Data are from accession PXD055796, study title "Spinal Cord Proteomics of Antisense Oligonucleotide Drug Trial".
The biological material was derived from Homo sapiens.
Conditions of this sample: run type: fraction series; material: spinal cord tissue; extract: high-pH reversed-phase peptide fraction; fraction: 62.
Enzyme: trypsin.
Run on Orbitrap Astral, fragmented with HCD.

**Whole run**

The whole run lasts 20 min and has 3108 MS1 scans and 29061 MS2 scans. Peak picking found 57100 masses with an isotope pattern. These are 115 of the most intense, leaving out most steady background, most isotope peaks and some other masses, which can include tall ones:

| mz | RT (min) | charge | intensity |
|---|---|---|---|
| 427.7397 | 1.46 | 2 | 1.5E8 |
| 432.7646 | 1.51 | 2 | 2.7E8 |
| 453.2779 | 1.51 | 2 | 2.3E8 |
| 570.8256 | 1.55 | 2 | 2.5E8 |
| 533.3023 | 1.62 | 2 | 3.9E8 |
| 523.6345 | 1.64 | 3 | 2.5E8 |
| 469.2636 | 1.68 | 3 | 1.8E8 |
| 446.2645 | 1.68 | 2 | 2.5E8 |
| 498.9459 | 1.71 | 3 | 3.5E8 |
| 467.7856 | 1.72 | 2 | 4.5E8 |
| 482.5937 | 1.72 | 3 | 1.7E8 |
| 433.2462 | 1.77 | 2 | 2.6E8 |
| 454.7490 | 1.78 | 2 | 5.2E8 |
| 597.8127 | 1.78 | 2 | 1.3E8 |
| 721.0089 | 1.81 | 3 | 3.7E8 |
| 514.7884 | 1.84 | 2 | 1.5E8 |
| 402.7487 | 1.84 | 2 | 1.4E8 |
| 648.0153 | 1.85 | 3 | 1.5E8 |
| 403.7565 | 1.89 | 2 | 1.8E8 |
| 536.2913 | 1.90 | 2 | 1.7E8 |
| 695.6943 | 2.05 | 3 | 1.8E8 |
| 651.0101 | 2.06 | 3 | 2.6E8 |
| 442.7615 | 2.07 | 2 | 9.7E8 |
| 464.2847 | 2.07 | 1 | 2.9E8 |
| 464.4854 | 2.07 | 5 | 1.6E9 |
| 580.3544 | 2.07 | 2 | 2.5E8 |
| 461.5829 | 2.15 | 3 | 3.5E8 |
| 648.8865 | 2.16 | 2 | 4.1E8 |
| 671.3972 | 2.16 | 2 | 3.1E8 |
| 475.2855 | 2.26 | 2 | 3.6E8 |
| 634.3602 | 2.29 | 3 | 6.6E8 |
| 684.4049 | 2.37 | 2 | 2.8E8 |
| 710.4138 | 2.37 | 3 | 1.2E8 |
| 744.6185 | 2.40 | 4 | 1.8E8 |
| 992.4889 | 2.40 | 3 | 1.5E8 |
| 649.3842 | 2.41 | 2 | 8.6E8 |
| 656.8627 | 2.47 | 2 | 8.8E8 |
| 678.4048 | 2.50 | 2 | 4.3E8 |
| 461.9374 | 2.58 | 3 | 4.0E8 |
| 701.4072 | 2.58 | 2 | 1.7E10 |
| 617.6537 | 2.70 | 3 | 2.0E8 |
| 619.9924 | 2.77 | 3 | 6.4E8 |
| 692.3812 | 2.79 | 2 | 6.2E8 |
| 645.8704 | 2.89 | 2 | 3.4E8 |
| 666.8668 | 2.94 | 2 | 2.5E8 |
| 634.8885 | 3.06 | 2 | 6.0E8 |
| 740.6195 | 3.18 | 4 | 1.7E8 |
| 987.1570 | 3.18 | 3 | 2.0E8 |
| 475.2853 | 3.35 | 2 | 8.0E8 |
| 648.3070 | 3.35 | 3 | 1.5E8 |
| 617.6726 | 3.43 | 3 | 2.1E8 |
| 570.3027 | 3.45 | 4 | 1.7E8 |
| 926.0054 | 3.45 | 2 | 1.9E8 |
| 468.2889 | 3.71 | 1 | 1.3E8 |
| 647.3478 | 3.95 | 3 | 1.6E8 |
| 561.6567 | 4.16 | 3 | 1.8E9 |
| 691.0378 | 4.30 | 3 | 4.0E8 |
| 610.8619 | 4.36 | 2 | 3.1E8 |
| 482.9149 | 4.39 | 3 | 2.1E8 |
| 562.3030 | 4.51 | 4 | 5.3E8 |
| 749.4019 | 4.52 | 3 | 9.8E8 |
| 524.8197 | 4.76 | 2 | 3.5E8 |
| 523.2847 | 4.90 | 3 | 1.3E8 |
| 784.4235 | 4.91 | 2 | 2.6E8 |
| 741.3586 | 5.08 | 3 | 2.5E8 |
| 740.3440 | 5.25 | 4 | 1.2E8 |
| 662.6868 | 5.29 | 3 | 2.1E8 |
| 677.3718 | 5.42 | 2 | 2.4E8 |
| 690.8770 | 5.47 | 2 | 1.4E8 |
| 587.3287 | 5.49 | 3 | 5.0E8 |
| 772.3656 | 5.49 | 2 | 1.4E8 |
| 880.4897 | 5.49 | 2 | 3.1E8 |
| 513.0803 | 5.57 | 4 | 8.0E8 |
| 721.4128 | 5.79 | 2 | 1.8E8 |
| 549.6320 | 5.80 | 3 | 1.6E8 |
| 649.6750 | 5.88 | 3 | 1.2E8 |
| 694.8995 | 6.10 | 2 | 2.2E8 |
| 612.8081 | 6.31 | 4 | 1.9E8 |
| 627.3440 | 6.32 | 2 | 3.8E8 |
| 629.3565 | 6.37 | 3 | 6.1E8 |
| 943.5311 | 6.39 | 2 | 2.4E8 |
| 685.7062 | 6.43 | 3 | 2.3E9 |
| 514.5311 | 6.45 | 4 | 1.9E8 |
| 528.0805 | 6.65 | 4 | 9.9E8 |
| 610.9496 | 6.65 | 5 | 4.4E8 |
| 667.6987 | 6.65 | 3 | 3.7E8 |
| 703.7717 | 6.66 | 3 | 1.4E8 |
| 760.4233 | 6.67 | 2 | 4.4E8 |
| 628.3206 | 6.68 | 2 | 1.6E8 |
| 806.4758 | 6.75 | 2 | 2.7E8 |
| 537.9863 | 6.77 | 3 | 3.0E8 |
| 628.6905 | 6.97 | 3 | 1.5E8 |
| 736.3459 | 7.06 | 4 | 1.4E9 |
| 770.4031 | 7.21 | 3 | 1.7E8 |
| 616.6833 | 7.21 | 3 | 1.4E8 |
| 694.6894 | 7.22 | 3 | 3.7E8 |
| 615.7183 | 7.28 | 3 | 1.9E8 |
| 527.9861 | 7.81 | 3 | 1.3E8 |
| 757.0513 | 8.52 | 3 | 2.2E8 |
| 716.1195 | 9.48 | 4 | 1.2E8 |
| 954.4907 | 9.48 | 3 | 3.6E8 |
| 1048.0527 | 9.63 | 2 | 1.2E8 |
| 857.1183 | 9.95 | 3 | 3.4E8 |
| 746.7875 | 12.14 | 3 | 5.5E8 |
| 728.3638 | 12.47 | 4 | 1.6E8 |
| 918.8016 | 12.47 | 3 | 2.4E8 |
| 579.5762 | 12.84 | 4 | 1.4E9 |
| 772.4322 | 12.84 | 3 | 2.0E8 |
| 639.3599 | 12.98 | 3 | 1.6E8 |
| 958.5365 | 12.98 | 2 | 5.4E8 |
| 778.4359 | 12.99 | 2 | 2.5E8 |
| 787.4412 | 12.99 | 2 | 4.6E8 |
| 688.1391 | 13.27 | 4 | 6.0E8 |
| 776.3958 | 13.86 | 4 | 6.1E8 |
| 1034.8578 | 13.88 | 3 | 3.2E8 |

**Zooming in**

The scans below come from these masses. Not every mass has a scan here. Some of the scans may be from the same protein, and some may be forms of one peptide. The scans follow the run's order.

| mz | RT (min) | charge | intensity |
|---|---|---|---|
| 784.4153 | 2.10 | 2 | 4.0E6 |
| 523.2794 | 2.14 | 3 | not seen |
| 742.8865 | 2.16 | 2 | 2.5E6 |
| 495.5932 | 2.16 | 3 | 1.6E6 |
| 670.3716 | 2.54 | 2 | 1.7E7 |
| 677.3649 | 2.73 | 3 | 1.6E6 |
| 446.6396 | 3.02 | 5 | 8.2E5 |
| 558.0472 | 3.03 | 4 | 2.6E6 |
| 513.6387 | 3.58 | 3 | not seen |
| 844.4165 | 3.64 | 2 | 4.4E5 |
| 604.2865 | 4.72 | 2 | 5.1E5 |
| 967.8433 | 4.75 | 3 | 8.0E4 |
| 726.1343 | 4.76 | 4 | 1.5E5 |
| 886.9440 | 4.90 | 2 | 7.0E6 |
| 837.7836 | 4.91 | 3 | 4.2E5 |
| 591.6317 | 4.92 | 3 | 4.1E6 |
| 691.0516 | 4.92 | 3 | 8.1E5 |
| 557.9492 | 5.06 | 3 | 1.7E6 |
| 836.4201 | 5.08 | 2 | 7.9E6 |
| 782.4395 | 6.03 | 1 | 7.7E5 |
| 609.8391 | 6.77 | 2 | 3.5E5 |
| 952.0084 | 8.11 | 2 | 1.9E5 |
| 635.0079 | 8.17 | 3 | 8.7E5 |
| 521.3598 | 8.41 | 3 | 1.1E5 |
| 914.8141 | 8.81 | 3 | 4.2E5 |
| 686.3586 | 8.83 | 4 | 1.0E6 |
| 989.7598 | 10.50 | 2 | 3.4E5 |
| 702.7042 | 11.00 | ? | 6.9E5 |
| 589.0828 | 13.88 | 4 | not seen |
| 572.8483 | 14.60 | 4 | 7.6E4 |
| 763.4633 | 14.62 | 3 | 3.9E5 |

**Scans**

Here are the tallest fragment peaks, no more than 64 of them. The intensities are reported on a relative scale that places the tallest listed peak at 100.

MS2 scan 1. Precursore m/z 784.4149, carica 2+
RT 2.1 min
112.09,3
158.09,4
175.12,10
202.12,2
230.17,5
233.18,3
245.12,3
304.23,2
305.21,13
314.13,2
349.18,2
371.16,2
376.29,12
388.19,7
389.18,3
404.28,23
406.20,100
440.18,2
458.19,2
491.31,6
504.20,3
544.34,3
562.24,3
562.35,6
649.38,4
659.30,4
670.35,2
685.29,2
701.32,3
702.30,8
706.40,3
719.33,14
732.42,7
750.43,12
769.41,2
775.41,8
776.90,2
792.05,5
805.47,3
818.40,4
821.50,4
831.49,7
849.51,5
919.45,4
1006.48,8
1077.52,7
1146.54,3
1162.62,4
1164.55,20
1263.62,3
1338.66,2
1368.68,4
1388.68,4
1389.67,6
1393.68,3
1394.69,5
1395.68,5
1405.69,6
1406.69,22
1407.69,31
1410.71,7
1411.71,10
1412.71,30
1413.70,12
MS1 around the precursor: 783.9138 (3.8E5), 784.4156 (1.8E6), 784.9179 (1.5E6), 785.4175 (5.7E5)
Putative peptide: [TMTpro]-VSASTVPTDGSSR 0.99
Explained peaks: imm. R-NH3 = 112.09 | y1-NH3 = 158.09 | y1 = 175.12 | y2-NH3 = 245.12 | intact tag = 305.21 | PTD internal = 314.13 | y3 = 349.18 | PTDG internal = 371.16 | a1 = 376.29 | y4-H2O = 388.19 | y4-NH3 = 389.18 | b1 = 404.28 | y4 = 406.20 | PTDGS internal = 458.19 | b2 = 491.31 | y5-NH3 = 504.20 | b3-H2O = 544.34 | b3 = 562.35 | b4 = 649.38 | y7-H2O = 701.32 | y7-NH3 = 702.30 | y7 = 719.33 | b5-H2O = 732.42 | b5 = 750.43 | precursor-H2O 2+ = 775.41 | y8 = 818.40 | a6 = 821.50 | b6-H2O = 831.49 | b6 = 849.51 | y9 = 919.45 | y10 = 1006.48 | y11 = 1077.52 | y12-H2O = 1146.54 | b9 = 1162.62 | y12 = 1164.55

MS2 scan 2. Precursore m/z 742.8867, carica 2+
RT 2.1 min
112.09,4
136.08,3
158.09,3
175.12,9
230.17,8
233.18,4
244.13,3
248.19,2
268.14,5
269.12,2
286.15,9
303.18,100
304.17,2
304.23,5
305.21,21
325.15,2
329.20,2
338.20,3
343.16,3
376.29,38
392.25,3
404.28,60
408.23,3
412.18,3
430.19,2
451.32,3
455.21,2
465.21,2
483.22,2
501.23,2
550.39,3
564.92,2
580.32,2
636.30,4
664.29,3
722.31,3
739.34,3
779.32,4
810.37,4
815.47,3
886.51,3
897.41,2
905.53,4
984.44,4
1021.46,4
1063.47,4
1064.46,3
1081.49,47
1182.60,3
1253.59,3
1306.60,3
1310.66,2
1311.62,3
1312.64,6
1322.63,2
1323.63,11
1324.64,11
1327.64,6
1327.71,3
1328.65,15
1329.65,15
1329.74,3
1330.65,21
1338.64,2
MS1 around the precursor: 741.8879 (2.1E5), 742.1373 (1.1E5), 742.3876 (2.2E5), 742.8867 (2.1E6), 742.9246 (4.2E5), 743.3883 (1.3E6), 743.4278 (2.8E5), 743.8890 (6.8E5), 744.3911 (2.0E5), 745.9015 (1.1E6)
Putative peptide: [TMTpro]-VPSSASAYDQR 0.99
Explained peaks: imm. R-NH3 = 112.09 | imm. Y = 136.08 | y1-NH3 = 158.09 | y1 = 175.12 | y2-NH3 = 286.15 | y2 = 303.18 | intact tag = 305.21 | PSSA internal = 343.16 | a1 = 376.29 | b1 = 404.28 | PSSAS internal = 430.19 | y6-NH3 = 722.31 | y6 = 739.34 | y7 = 810.37 | y8 = 897.41 | y9 = 984.44 | y10-H2O = 1063.47 | y10-NH3 = 1064.46 | y10 = 1081.49 | b9 = 1182.60 | b10 = 1310.66

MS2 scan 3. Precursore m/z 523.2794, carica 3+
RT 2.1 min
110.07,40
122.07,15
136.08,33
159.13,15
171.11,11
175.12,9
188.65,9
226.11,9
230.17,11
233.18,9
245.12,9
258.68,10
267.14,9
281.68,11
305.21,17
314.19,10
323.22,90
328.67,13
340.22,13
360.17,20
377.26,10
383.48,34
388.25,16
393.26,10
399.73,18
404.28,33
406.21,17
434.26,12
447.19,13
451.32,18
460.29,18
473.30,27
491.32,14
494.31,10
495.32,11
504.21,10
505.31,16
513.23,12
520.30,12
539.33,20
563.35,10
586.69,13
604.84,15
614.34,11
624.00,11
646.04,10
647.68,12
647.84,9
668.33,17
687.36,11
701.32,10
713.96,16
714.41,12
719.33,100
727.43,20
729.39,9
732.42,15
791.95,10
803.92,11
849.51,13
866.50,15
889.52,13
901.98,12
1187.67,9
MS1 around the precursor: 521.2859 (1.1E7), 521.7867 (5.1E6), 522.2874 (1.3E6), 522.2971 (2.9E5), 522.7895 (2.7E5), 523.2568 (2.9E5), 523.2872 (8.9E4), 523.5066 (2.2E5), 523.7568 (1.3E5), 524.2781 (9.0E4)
The same neutral mass as scan 1, at another charge and at about the same time. Shared peaks include that scan's b1, b2, b6, y1, y4 and y7.
Putative peptide: [TMTpro]-VSASTVPTDGSSR 0.90
Explained peaks: y1 = 175.12 | y2-NH3 = 245.12 | intact tag = 305.21 | y7 2+ = 360.17 | b1 = 404.28 | y4 = 406.21 | b2-H2O = 473.30 | b2 = 491.32 | y5-NH3 = 504.21 | y7-H2O = 701.32 | y7 = 719.33 | b5-H2O = 732.42 | b6 = 849.51

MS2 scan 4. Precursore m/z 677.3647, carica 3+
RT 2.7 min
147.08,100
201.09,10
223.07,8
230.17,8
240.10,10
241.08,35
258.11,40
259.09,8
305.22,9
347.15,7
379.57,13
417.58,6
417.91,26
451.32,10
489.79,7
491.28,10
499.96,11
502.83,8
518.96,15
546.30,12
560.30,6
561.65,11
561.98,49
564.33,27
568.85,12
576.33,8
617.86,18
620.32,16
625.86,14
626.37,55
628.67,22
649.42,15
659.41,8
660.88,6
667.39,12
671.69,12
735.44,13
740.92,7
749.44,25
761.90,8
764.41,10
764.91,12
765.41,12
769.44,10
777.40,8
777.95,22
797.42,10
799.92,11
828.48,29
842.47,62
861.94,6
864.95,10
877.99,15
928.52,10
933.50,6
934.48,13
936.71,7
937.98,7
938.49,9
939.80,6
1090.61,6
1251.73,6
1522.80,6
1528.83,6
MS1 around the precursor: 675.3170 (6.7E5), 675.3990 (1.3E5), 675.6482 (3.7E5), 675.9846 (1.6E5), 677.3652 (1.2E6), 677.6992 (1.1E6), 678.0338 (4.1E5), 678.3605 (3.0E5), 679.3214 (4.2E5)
Putative peptide: [TMTpro]-RK[TMTpro]QN[Deamidated]DVFGEAEQ 0.80; else [TMTpro]-RK[TMTpro]Q[Deamidated]NDVFGEAEQ 0.20
These differ only in where the modification sits.
Explained peaks, assuming the first: y1 = 147.08 | EA internal = 201.09 | y2-H2O = 258.11 | y2-NH3 = 259.09 | y3 = 347.15 | b3-NH3 2+ = 502.83 | b4 2+ = 568.85 | b5-NH3 2+ = 617.86 | b5 2+ = 626.37 | b6-NH3 2+ = 667.39 | precursor-NH3 3+ = 671.69 | b7-NH3 2+ = 740.92 | b7 2+ = 749.44 | b8-NH3 2+ = 769.44 | b8 2+ = 777.95 | b9 2+ = 842.47 | b10 2+ = 877.99 | b11-H2O 2+ = 933.50 | b5 = 1251.73

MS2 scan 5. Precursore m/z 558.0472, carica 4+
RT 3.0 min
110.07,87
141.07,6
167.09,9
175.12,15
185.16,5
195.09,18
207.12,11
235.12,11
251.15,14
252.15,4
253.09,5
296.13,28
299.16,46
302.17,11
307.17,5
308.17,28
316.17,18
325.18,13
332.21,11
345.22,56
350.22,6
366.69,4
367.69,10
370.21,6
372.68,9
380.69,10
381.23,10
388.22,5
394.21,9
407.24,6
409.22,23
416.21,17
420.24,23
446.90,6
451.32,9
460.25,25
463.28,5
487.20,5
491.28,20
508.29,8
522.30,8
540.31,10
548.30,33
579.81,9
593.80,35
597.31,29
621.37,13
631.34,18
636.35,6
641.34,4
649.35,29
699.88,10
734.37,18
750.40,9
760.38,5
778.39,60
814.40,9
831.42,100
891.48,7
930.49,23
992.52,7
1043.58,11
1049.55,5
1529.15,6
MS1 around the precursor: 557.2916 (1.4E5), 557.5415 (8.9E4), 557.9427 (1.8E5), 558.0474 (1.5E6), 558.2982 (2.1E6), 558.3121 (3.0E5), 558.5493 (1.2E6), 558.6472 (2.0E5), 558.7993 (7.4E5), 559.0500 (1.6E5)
Putative peptide: [TMTpro]-DAGTELTGHLVPHHDGLR 0.99
Explained peaks: imm. H = 110.07 | GH-CO internal = 167.09 | y1 = 175.12 | GH internal = 195.09 | PH-CO internal = 207.12 | PH internal = 235.12 | HL internal = 251.15 | HD internal = 253.09 | TGH internal = 296.13 | y5 2+ = 299.16 | GHL internal = 308.17 | y3 = 345.22 | HLV internal = 350.22 | y6 2+ = 367.69 | y10 3+ = 394.21 | GHLV internal = 407.24 | LTGH internal = 409.22 | y7 2+ = 416.21 | b1 = 420.24 | y12 3+ = 446.90 | y4 = 460.25 | a2 = 463.28 | PHHD internal = 487.20 | b2 = 491.28 | b3 = 548.30 | b9 2+ = 593.80 | y5 = 597.31 | b4-H2O = 631.34 | b10-H2O 2+ = 641.34 | b4 = 649.35 | b11 2+ = 699.88 | y6 = 734.37 | b5-H2O = 760.38 | b5 = 778.39 | y7-NH3 = 814.40 | y7 = 831.42 | b6 = 891.48 | y8 = 930.49 | b7 = 992.52 | y9 = 1043.58 | b8 = 1049.55

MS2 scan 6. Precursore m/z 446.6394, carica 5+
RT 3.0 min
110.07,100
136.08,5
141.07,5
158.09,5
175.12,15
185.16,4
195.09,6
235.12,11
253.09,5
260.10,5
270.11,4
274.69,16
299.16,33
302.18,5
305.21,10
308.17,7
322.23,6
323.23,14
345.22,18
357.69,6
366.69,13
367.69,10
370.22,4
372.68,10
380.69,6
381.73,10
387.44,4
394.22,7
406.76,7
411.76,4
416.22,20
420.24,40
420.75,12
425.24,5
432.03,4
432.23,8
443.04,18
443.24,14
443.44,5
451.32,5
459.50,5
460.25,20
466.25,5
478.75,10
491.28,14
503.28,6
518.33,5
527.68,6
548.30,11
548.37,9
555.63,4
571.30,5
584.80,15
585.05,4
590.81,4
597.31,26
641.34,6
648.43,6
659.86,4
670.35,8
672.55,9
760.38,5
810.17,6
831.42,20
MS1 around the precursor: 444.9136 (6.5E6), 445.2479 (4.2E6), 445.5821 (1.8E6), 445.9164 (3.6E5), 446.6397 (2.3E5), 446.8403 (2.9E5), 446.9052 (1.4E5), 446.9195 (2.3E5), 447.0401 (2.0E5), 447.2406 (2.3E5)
Same neutral mass as scan 5, at another charge and at about the same time. Shared peaks include scan 5's y3, y4, y5, y5 2+, y6 2+, y7, y7 2+ and y10 3+.
Putative peptide: [TMTpro]-DAGTELTGHLVPHHDGLR 0.99
Explained peaks: imm. H = 110.07 | y1-NH3 = 158.09 | y1 = 175.12 | GH internal = 195.09 | PH internal = 235.12 | HD internal = 253.09 | y5 2+ = 299.16 | intact tag = 305.21 | GHL internal = 308.17 | y3 = 345.22 | y6 2+ = 367.69 | y10 3+ = 394.22 | y7 2+ = 416.22 | b1 = 420.24 | precursor-H2O 5+ = 443.04 | precursor-NH3 5+ = 443.24 | precursor-NH3 5+ iso1 = 443.44 | y4 = 460.25 | b2 = 491.28 | b3 = 548.30 | b9-H2O 2+ = 584.80 | y5 = 597.31 | b10-H2O 2+ = 641.34 | b5-H2O = 760.38 | y7 = 831.42

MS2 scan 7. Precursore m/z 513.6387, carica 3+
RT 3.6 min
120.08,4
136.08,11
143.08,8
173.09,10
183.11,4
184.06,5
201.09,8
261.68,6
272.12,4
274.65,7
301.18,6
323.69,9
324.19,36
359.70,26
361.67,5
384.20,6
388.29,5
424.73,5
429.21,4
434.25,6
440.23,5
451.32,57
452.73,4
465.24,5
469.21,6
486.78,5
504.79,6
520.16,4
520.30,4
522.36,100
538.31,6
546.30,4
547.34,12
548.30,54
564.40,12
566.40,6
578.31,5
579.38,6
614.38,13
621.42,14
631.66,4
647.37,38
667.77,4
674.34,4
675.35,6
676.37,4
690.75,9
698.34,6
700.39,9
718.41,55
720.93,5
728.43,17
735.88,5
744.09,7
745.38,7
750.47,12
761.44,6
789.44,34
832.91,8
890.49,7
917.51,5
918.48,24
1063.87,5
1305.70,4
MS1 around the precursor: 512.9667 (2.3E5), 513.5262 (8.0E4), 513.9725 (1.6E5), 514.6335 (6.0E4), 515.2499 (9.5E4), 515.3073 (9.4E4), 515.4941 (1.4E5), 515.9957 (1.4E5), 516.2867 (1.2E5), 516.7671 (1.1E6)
Putative peptide: [TMTpro]-NEVAAEVAK[TMTpro] 0.98
Explained peaks: AA internal = 143.08 | AE-CO internal = 173.09 | AE internal = 201.09 | y2 2+ = 261.68 | AAE internal = 272.12 | y1 = 451.32 | a2 = 520.30 | y2 = 522.36 | b2 = 548.30 | y3 = 621.42 | b3 = 647.37 | b4-H2O = 700.39 | b4 = 718.41 | y4 = 750.47 | a5 = 761.44 | b5 = 789.44 | a6 = 890.49 | b6 = 918.48

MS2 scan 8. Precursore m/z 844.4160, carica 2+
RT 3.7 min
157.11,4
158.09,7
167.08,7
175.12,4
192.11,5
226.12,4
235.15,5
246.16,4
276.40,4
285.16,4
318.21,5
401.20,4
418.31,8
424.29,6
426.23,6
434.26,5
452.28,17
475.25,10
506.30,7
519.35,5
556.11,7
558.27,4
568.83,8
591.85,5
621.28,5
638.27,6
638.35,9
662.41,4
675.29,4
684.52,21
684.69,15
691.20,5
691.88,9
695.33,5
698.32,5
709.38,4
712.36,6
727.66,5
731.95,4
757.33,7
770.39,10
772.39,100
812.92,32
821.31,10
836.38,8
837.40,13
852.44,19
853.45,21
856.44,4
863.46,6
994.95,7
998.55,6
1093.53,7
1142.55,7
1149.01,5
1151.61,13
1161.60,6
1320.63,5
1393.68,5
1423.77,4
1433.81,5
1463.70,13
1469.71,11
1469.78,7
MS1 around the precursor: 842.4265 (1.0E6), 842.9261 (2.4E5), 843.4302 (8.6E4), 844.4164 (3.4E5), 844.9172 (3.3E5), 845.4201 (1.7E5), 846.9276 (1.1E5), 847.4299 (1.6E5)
Putative peptide: [TMTpro]-FEGVDPQTTSM[Oxidation]R 0.40; else [TMTpro]-FEGVDP[Oxidation]QTTSMR 0.05
These differ only in where the modification sits.
Explained peaks, assuming the first: y1-H2O = 157.11 | y1-NH3 = 158.09 | y1 = 175.12 | a1 = 424.29 | b1 = 452.28 | b3 = 638.35 | y7-CH4SO = 772.39 | y7 = 836.38 | b5 = 852.44 | b8-NH3 = 1161.60

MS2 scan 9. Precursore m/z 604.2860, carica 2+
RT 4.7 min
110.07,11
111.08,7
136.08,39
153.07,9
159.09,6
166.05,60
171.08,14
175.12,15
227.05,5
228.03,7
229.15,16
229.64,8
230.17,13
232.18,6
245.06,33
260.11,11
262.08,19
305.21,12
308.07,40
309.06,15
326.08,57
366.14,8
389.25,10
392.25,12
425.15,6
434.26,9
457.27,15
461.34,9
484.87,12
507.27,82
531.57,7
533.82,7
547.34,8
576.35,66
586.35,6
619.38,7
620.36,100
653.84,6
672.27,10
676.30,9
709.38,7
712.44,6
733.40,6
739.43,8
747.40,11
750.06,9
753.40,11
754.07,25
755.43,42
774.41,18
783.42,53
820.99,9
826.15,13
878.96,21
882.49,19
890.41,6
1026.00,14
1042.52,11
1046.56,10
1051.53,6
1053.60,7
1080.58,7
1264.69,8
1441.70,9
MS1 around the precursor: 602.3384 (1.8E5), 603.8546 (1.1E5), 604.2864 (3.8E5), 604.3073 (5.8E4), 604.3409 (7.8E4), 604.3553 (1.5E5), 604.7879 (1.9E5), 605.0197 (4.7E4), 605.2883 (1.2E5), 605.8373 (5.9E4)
Putative peptide: [TMTpro]-SDIYVC[Carbamidomethyl]M[Oxidation] 0.99
Explained peaks: imm. Y = 136.08 | y1 = 166.05 | y2-CH4SO = 262.08 | intact tag = 305.21 | y2-H2O = 308.07 | y2 = 326.08 | b1 = 392.25 | y3 = 425.15 | b2 = 507.27 | b3 = 620.36 | a4 = 755.43 | b4 = 783.42 | b5 = 882.49 | b6 = 1042.52

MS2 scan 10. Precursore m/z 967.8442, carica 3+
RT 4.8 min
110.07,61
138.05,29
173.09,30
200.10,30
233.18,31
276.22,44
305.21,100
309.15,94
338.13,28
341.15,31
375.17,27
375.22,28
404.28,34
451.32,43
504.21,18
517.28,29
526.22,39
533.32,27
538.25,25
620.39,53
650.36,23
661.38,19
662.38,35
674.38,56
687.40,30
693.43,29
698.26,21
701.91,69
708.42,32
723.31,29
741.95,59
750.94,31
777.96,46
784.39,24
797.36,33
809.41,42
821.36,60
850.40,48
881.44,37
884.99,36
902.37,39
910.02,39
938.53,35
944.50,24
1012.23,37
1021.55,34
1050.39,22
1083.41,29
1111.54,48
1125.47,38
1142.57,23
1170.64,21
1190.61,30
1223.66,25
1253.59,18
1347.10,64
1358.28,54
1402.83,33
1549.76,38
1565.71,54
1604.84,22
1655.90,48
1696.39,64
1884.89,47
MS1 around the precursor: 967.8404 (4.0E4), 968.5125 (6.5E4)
Putative peptide: [TMTpro]-VEEK[TMTpro]PPNPMEGM[Oxidation]TEEQK[TMTpro] 0.90
Explained peaks: intact tag = 305.21 | b1 = 404.28 | y1 = 451.32 | b2 = 533.32 | b3 = 662.38 | b7 2+ = 701.91 | y3 = 708.42 | y6-CH4SO = 1021.55 | y7 = 1142.57 | y8-H2O = 1253.59 | b7 = 1402.83

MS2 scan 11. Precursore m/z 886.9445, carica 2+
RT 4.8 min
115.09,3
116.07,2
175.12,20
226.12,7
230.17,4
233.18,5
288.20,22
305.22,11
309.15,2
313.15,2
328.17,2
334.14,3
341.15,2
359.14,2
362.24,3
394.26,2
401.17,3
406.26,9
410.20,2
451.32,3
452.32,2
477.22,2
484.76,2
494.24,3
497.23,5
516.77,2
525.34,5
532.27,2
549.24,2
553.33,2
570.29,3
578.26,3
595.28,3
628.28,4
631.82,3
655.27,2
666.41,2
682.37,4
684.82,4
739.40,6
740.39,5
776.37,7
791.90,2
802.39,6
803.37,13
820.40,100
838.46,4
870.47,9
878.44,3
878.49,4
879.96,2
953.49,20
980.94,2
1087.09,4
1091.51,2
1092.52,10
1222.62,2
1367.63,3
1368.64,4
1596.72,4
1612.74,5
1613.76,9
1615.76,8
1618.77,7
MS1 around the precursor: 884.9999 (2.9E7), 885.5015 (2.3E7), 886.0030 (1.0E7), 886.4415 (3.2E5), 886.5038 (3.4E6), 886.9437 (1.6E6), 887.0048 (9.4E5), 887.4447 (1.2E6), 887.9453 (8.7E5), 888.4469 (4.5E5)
Putative peptide: [TMTpro]-TFEGVDPQTTSMR 0.99
Explained peaks: y1 = 175.12 | PQ internal = 226.12 | intact tag = 305.22 | FEG internal = 334.14 | b1 = 406.26 | y4 = 494.24 | a2 = 525.34 | b2 = 553.33 | y5-NH3 = 578.26 | y5 = 595.28 | b3 = 682.37 | b4 = 739.40 | y7-H2O = 802.39 | y7-NH3 = 803.37 | y7 = 820.40 | b5 = 838.46 | b6 = 953.49 | y10 = 1091.51

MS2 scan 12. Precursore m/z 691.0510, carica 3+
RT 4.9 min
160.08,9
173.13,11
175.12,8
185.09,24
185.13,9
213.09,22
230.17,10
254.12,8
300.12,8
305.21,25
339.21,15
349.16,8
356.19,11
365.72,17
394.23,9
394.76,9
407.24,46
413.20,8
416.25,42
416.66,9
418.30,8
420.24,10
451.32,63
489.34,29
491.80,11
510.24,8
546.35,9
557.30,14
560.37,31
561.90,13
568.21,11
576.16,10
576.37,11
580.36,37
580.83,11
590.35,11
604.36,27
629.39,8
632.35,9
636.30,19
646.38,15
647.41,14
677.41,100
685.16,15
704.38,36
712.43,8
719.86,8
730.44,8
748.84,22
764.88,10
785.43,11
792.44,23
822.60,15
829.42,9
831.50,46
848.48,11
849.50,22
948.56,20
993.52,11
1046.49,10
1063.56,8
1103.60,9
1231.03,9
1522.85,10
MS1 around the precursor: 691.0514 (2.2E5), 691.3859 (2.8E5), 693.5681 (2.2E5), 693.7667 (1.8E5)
Putative peptide: [TMTpro]-AIASTTVETTDPEK[TMTpro] 0.99
Explained peaks: intact tag = 305.21 | y3 2+ = 339.21 | y1 = 451.32 | b2 = 489.34 | b3 = 560.37 | y2 = 580.36 | b4-H2O = 629.39 | b4 = 647.41 | y3 = 677.41 | b5-H2O = 730.44 | y4 = 792.44 | b6-H2O = 831.50 | b6 = 849.50 | b7 = 948.56

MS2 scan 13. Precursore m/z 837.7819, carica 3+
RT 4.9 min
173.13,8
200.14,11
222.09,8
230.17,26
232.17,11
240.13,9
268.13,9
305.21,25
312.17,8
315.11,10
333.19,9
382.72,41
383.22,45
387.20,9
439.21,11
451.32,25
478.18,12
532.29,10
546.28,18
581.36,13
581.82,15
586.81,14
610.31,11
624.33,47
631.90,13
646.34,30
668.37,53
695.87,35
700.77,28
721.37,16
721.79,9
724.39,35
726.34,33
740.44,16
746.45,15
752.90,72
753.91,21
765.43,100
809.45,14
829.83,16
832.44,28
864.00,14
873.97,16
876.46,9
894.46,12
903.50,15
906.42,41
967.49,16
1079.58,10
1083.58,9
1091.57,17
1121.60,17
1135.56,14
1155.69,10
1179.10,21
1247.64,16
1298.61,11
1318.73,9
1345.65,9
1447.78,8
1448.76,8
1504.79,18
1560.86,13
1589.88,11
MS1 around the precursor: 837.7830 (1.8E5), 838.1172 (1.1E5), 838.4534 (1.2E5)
Putative peptide: [TMTpro]-VRGEESEVTVGGLEPGC[Carbamidomethyl]K[TMTpro] 0.99
Explained peaks: intact tag = 305.21 | PGC[Carbamidomethyl] internal = 315.11 | y4 2+ = 383.22 | y1 = 451.32 | b7 2+ = 546.28 | b8-H2O 2+ = 586.81 | b9 2+ = 646.34 | y3 = 668.37 | b10 2+ = 695.87 | b11 2+ = 724.39 | b4 = 746.45 | b12 2+ = 752.90 | y4 = 765.43 | b13 2+ = 809.45 | b14 2+ = 873.97 | y5-H2O = 876.46 | y5 = 894.46 | y16-H2O 2+ = 967.49 | b7 = 1091.57 | y8 = 1121.60 | b11 = 1447.78 | b12 = 1504.79

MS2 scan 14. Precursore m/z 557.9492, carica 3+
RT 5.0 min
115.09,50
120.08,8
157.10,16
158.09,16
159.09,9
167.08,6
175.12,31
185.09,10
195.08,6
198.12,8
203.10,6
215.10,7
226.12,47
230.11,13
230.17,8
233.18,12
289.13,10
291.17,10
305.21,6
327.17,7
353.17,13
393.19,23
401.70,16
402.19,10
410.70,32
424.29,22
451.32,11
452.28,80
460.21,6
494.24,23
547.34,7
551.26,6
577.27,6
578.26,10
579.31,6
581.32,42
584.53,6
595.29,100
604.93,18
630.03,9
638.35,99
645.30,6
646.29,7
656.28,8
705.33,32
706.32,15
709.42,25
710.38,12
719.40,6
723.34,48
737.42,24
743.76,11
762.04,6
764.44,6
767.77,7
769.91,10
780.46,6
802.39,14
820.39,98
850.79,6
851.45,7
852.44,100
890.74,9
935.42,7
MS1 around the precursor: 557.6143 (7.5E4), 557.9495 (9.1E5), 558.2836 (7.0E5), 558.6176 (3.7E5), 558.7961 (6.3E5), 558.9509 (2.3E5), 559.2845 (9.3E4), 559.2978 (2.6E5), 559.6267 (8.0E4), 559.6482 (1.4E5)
Relative to scan 11, the neutral mass is about 101.05 Da lighter. The peaks in common include that scan's y1, y4, y5 and y7. Moved by the same mass: scan 11's b2 to 452.28 (b1 here), b3 to 581.32 (b2 here), b4 to 638.35 (b3 here), b5 to 737.42 (b4 here), b6 to 852.44 (b5 here).
Putative peptide: [TMTpro]-FEGVDPQTTSMR 0.99
Explained peaks: imm. F = 120.08 | GV internal = 157.10 | y1-NH3 = 158.09 | y1 = 175.12 | TT-H2O internal = 185.09 | PQ-CO internal = 198.12 | TT internal = 203.10 | VD internal = 215.10 | PQ internal = 226.12 | QT internal = 230.11 | y2-NH3 = 289.13 | intact tag = 305.21 | PQT internal = 327.17 | y6-H2O 2+ = 353.17 | y3 = 393.19 | y7-H2O 2+ = 401.70 | y7-NH3 2+ = 402.19 | y7 2+ = 410.70 | a1 = 424.29 | b1 = 452.28 | y4 = 494.24 | y5-H2O = 577.27 | y5-NH3 = 578.26 | b2 = 581.32 | y5 = 595.29 | b3 = 638.35 | y6-H2O = 705.33 | y6-NH3 = 706.32 | a4 = 709.42 | b4-H2O = 719.40 | y6 = 723.34 | b4 = 737.42 | y7-H2O = 802.39 | y7 = 820.39 | b5 = 852.44 | y8 = 935.42

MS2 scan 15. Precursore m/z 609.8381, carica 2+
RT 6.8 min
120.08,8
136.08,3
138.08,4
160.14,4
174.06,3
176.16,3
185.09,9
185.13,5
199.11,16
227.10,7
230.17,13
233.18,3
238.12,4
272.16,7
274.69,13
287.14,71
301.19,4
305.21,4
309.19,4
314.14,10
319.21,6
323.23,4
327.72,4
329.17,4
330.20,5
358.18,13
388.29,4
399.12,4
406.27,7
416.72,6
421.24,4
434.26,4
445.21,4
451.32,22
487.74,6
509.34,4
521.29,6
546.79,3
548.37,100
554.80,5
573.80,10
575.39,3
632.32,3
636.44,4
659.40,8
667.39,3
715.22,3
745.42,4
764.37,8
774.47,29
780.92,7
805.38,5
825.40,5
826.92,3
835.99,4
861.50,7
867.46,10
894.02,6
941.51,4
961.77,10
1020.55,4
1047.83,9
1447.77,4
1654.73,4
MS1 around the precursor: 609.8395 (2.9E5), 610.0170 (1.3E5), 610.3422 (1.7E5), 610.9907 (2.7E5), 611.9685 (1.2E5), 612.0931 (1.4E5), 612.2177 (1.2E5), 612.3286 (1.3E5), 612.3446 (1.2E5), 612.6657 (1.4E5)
Putative peptide: [Acetyl]-MLASPEPK[TMTpro] 0.70
Explained peaks: b1 = 174.06 | SP internal = 185.09 | LA internal = 185.13 | PE-CO internal = 199.11 | PE internal = 227.10 | LAS internal = 272.16 | b2 = 287.14 | intact tag = 305.21 | b3 = 358.18 | b4 = 445.21 | y1 = 451.32 | y2 = 548.37 | y3-H2O = 659.40 | y4 = 774.47 | y5 = 861.50

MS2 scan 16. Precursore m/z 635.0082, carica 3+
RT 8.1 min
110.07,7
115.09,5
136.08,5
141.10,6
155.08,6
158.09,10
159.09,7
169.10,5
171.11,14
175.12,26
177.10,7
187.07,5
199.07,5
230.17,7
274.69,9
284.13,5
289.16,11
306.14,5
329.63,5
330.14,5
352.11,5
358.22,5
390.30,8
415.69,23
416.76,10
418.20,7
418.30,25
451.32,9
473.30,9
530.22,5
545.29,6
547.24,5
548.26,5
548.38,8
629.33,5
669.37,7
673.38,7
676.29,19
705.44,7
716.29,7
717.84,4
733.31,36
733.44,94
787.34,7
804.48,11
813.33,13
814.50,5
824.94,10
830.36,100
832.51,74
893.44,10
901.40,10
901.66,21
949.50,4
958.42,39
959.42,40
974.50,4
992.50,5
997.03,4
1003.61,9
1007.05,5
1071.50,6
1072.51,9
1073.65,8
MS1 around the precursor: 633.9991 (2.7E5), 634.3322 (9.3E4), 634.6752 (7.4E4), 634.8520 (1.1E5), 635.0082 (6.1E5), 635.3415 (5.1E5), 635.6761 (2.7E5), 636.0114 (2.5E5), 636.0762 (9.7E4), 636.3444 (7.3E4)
Putative peptide: [TMTpro]-LTDVVIGAPGEEENR 0.99
Explained peaks: AP-CO internal = 141.10 | PG internal = 155.08 | y1-NH3 = 158.09 | AP internal = 169.10 | IG internal = 171.11 | y1 = 175.12 | GE internal = 187.07 | y2 = 289.16 | a1 = 390.30 | y7 2+ = 415.69 | y3 = 418.20 | b1 = 418.30 | y4-NH3 = 530.22 | y4 = 547.24 | precursor-NH3 3+ = 629.33 | y5 = 676.29 | a4 = 705.44 | y6-NH3 = 716.29 | y6 = 733.31 | b4 = 733.44 | y7-NH3 = 813.33 | b5-H2O = 814.50 | y7 = 830.36 | b5 = 832.51 | y8 = 901.40 | y9 = 958.42 | y9 iso1 = 959.42 | y10 = 1071.50 | b8 = 1073.65

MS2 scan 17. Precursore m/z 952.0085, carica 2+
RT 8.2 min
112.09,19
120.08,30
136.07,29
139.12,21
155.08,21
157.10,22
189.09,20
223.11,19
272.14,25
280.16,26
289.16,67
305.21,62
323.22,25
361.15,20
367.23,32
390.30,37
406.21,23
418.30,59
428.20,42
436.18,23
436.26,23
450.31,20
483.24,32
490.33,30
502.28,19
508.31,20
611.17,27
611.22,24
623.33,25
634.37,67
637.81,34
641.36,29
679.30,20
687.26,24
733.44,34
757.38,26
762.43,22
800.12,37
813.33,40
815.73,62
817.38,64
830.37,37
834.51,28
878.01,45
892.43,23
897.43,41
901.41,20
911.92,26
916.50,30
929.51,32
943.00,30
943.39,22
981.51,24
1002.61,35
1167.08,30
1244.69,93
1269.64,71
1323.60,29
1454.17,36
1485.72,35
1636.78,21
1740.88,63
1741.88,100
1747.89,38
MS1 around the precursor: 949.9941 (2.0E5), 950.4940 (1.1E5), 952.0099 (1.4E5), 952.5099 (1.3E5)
Same neutral mass as scan 16, at another charge and at about the same time. Recurring here: scan 16's b1, b4, y2, y7 and y8.
Putative peptide: [TMTpro]-LTDVVIGAPGEEENR 0.90
Explained peaks: imm. R-NH3 = 112.09 | y2-NH3 = 272.14 | y2 = 289.16 | intact tag = 305.21 | a1 = 390.30 | b1 = 418.30 | b3 = 634.37 | b4 = 733.44 | y7-NH3 = 813.33 | y7 = 830.37 | y8 = 901.41 | precursor-H2O 2+ = 943.00 | b7 = 1002.61 | y12 = 1269.64 | y14 = 1485.72

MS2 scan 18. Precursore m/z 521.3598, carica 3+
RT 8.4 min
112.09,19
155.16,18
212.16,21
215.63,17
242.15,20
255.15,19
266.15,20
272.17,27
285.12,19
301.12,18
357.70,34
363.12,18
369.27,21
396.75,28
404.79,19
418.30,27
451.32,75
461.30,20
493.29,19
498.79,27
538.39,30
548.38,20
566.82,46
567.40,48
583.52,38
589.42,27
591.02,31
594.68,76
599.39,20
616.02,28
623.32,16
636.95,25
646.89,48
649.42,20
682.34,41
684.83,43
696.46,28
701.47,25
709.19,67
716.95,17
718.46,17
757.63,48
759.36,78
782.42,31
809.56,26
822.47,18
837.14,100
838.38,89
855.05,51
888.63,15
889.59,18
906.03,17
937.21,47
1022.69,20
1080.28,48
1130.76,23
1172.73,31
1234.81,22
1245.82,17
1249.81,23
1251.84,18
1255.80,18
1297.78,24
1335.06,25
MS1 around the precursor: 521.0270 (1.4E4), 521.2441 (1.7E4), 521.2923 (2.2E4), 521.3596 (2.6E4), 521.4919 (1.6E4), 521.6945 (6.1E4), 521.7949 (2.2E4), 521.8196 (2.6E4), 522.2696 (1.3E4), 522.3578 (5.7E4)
Putative peptide: [TMTpro]-K[TMTpro]LLLTLPR 0.90
Explained peaks: imm. R-NH3 = 112.09 | y2-NH3 = 255.15 | y2 = 272.17 | b1 2+ = 369.27 | b5 2+ = 589.42 | y5 = 599.39 | b6-H2O 2+ = 636.95

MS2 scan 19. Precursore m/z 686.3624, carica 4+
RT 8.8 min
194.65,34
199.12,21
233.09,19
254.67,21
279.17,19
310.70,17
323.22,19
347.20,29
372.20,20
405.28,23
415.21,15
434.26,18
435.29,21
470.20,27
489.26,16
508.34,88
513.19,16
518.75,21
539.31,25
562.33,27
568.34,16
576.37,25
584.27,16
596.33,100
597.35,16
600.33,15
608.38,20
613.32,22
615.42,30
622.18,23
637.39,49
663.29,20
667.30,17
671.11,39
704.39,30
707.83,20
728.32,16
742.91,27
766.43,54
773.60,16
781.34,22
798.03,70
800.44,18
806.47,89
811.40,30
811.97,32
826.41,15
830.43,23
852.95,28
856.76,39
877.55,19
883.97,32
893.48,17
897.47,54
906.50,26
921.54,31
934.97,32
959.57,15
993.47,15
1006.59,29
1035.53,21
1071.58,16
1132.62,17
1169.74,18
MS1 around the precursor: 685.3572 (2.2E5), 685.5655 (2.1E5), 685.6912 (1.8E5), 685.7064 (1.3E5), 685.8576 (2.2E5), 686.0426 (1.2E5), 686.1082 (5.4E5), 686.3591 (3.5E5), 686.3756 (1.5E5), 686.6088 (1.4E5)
Putative peptide: [TMTpro]-QYPLVTPN[Deamidated]EERNVMEEGK[TMTpro] 0.40; else [TMTpro]-QYPLVTPNEERN[Deamidated]VMEEGK[TMTpro] 0.35
Explained peaks, assuming the first: y2 2+ = 254.67 | a1 = 405.28 | y2 = 508.34 | a2 = 568.34 | b2 = 596.33 | y3 = 637.39 | y4 = 766.43 | b4 = 806.47 | y11-H2O 2+ = 811.40 | y5 = 897.47 | b6 = 1006.59

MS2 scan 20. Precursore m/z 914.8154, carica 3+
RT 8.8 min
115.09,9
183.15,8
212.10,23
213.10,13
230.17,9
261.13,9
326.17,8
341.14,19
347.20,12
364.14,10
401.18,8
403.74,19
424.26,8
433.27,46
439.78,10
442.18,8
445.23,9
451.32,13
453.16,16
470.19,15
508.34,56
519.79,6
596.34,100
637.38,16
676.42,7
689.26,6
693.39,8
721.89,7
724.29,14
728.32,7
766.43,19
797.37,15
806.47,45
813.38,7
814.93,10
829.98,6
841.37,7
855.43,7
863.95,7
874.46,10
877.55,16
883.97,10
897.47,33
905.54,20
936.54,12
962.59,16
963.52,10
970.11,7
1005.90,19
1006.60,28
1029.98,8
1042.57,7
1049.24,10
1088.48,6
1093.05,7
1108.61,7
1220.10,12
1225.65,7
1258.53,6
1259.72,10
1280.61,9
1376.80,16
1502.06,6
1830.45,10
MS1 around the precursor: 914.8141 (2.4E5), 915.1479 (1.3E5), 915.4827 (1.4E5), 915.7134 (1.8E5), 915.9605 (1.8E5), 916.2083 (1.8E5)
Putative peptide: [TMTpro]-QYPLVTPN[Deamidated]EERNVMEEGK[TMTpro] 0.40; else [TMTpro]-QYPLVTPNEERN[Deamidated]VMEEGK[TMTpro] 0.40; else [TMTpro]-QYPLVTPNEERNVMEEGK[TMTpro] at M+1 0.10
The extra dalton could be deamidation or an isotope peak.
Explained peaks, assuming the first: b1 = 433.27 | y1 = 451.32 | y2 = 508.34 | b2 = 596.34 | y3 = 637.38 | b3 = 693.39 | y4 = 766.43 | b4 = 806.47 | a5 = 877.55 | y5 = 897.47 | b5 = 905.54

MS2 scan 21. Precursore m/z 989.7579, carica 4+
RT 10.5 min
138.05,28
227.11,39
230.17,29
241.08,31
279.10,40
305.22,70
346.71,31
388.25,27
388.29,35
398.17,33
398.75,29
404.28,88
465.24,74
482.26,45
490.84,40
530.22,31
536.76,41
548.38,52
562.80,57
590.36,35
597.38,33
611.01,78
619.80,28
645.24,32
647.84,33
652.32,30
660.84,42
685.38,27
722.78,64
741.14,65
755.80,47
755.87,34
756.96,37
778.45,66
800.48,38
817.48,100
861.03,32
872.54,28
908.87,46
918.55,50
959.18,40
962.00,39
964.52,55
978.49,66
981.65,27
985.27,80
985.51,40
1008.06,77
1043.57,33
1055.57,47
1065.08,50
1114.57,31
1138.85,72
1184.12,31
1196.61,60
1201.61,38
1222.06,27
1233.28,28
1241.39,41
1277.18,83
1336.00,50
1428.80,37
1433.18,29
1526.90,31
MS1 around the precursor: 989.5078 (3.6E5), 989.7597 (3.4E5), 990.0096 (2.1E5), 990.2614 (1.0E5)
Putative peptide: [TMTpro]-VWTSGQ[Deamidated]VEEYDLDADDINSRVEM[Oxidation]K[TMTpro]PK[TMTpro] at M+2 0.35; else [TMTpro]-VWTSGQVEEYDLDADDIN[Deamidated]SRVEM[Oxidation]K[TMTpro]PK[TMTpro] at M+2 0.10; else [TMTpro]-VWTSGQVEEYDLDADDINSRVEM[Oxidation]K[TMTpro]PK[TMTpro] at M+3 0.05
The extra dalton could be deamidation or an isotope peak.
Explained peaks, assuming the first: intact tag = 305.22 | b1 = 404.28 | y3 2+ = 490.84 | y2 = 548.38 | b2 = 590.36 | b4 = 778.45 | y13-NH3 2+ = 1055.57

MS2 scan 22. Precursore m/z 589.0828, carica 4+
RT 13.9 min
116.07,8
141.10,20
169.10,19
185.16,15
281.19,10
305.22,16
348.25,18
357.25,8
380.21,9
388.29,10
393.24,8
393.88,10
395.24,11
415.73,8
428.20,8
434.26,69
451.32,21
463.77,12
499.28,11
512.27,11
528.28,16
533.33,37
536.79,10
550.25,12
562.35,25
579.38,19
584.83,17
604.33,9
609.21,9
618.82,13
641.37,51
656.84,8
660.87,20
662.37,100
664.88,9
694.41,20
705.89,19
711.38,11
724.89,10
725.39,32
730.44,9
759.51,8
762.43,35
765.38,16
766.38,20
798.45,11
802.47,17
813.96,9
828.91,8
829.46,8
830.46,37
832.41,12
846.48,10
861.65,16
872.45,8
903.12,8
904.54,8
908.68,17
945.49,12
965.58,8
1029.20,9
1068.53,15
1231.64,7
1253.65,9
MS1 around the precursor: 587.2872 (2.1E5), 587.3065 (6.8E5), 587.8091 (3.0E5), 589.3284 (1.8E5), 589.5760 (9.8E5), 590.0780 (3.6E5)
Putative peptide: [TMTpro]-EVEPALELLEPIDQK[TMTpro] + a sodium ion in place of a proton (+21.982 Da) (site open) 0.90
Explained peaks: PA-CO internal = 141.10 | PA internal = 169.10 | intact tag = 305.22 | y4-H2O 2+ = 395.24 | b1 = 434.26 | y1 = 451.32 | y6 2+ = 528.28 | b2 = 533.33 | y2-NH3 = 562.35 | y2 = 579.38 | y7 2+ = 584.83 | y8 2+ = 641.37 | b3 = 662.37 | y3 = 694.41 | y9 2+ = 705.89 | y10 2+ = 762.43 | a5 = 802.47 | b5 = 830.46 | y12 2+ = 846.48 | y5 = 904.54

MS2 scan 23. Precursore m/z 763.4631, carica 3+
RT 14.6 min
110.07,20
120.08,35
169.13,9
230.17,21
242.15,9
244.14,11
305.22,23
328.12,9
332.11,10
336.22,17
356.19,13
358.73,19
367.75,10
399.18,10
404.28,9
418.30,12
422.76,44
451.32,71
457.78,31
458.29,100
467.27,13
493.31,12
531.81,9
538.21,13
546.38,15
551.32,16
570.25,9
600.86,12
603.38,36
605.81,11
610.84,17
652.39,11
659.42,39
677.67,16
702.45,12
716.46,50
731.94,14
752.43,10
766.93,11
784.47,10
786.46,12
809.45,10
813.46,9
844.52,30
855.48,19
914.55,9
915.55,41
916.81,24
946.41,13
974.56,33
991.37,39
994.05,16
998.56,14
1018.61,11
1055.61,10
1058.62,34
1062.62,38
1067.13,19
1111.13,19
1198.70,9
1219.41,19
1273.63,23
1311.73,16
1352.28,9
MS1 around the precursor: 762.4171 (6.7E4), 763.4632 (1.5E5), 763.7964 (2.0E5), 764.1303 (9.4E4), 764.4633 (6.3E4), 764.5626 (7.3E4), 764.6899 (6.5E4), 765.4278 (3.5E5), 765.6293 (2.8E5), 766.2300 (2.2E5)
Putative peptide: [TMTpro]-QLGLQAFLQNLVAHK[TMTpro] 0.98
Explained peaks: imm. H = 110.07 | imm. F = 120.08 | intact tag = 305.22 | LQN internal = 356.19 | y1 = 451.32 | y6 2+ = 493.31 | b3 = 603.38 | y3 = 659.42 | b4 = 716.46 | b5 = 844.52 | b6 = 915.55 | b7 = 1062.62

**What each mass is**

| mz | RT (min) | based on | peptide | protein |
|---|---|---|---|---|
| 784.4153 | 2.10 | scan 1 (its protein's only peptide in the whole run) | [TMTpro]-VSASTVPTDGSSR | MAVS (rests on one peptide) |
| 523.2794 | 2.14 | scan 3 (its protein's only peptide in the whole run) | [TMTpro]-VSASTVPTDGSSR | MAVS (rests on one peptide) |
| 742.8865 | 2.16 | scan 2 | [TMTpro]-VPSSASAYDQR | TNXB |
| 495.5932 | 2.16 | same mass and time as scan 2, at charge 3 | [TMTpro]-VPSSASAYDQR | TNXB |
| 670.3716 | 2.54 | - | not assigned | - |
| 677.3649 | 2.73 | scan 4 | [TMTpro]-RK[TMTpro]QN[Deamidated]DVFGEAEQ (site uncertain) | GDI1 |
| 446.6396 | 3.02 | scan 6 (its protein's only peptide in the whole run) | [TMTpro]-DAGTELTGHLVPHHDGLR | CELSR2 (rests on one peptide) |
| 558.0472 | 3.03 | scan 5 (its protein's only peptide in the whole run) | [TMTpro]-DAGTELTGHLVPHHDGLR | CELSR2 (rests on one peptide) |
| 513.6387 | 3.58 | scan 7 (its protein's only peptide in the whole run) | [TMTpro]-NEVAAEVAK[TMTpro] | MARS1 (rests on one peptide) |
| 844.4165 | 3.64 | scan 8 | [TMTpro]-FEGVDPQTTSM[Oxidation]R (only a guess) | GDI1, if the peptide is right |
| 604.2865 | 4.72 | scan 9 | [TMTpro]-SDIYVC[Carbamidomethyl]M[Oxidation] | GDI1 (or a close relative) |
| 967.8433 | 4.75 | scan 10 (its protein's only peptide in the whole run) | [TMTpro]-VEEK[TMTpro]PPNPMEGM[Oxidation]TEEQK[TMTpro] | RIC8A (rests on one peptide) |
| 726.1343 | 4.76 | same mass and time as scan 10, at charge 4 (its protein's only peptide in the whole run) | [TMTpro]-VEEK[TMTpro]PPNPMEGM[Oxidation]TEEQK[TMTpro] | RIC8A (rests on one peptide) |
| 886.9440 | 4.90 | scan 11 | [TMTpro]-TFEGVDPQTTSMR | GDI1 |
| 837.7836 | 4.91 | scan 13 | [TMTpro]-VRGEESEVTVGGLEPGC[Carbamidomethyl]K[TMTpro] | TNXB |
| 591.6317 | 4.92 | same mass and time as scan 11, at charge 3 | [TMTpro]-TFEGVDPQTTSMR | GDI1 |
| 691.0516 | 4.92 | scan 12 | [TMTpro]-AIASTTVETTDPEK[TMTpro] | GDI1 |
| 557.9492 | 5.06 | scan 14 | [TMTpro]-FEGVDPQTTSMR | GDI1 |
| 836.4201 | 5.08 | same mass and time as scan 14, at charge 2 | [TMTpro]-FEGVDPQTTSMR | GDI1 |
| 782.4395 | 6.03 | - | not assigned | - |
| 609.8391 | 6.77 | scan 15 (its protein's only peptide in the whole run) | [Acetyl]-MLASPEPK[TMTpro] (uncertain) | SCN7A, if the peptide is right (rests on one peptide) |
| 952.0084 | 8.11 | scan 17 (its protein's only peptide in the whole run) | [TMTpro]-LTDVVIGAPGEEENR | ITGAX (rests on one peptide) |
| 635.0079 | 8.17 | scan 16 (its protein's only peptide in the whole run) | [TMTpro]-LTDVVIGAPGEEENR | ITGAX (rests on one peptide) |
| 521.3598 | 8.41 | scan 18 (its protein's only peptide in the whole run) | [TMTpro]-K[TMTpro]LLLTLPR | SRGAP1 (rests on one peptide) |
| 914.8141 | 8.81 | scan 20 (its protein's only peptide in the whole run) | [TMTpro]-QYPLVTPN[Deamidated]EERNVMEEGK[TMTpro] (uncertain) | COPB2 (rests on one peptide) |
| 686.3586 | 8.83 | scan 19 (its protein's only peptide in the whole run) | [TMTpro]-QYPLVTPN[Deamidated]EERNVMEEGK[TMTpro] (only a guess) | COPB2, if the peptide is right (rests on one peptide) |
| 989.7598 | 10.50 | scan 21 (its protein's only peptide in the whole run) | [TMTpro]-VWTSGQ[Deamidated]VEEYDLDADDINSRVEM[Oxidation]K[TMTpro]PK[TMTpro] at M+2 (only a guess) | AQP1, if the peptide is right (rests on one peptide) |
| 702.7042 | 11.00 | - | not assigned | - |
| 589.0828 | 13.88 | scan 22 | [TMTpro]-EVEPALELLEPIDQK[TMTpro] and a sodium ion in place of a proton (+21.982 Da), position not fixed by the fragments | GDI1 |
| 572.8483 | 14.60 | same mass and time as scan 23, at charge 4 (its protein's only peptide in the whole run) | [TMTpro]-QLGLQAFLQNLVAHK[TMTpro] | SNX16 (rests on one peptide) |
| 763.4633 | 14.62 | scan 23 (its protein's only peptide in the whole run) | [TMTpro]-QLGLQAFLQNLVAHK[TMTpro] | SNX16 (rests on one peptide) |

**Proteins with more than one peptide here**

- Scans 2 and 13: 2 peptides of Tenascin-X (TNXB, P22105). These scans cover residues 798-808 and 2998-3015 of its 4244 residues.
- Scans 4, 9, 11, 12, 14 and 22: 6 peptides of Rab GDP dissociation inhibitor alpha (GDI1, P31150). These scans cover residues 157-169, 330-336, 351-379 and 436-447 of its 447 residues. 1 of the peptides could also come from a close relative. Scan 8 may belong here too.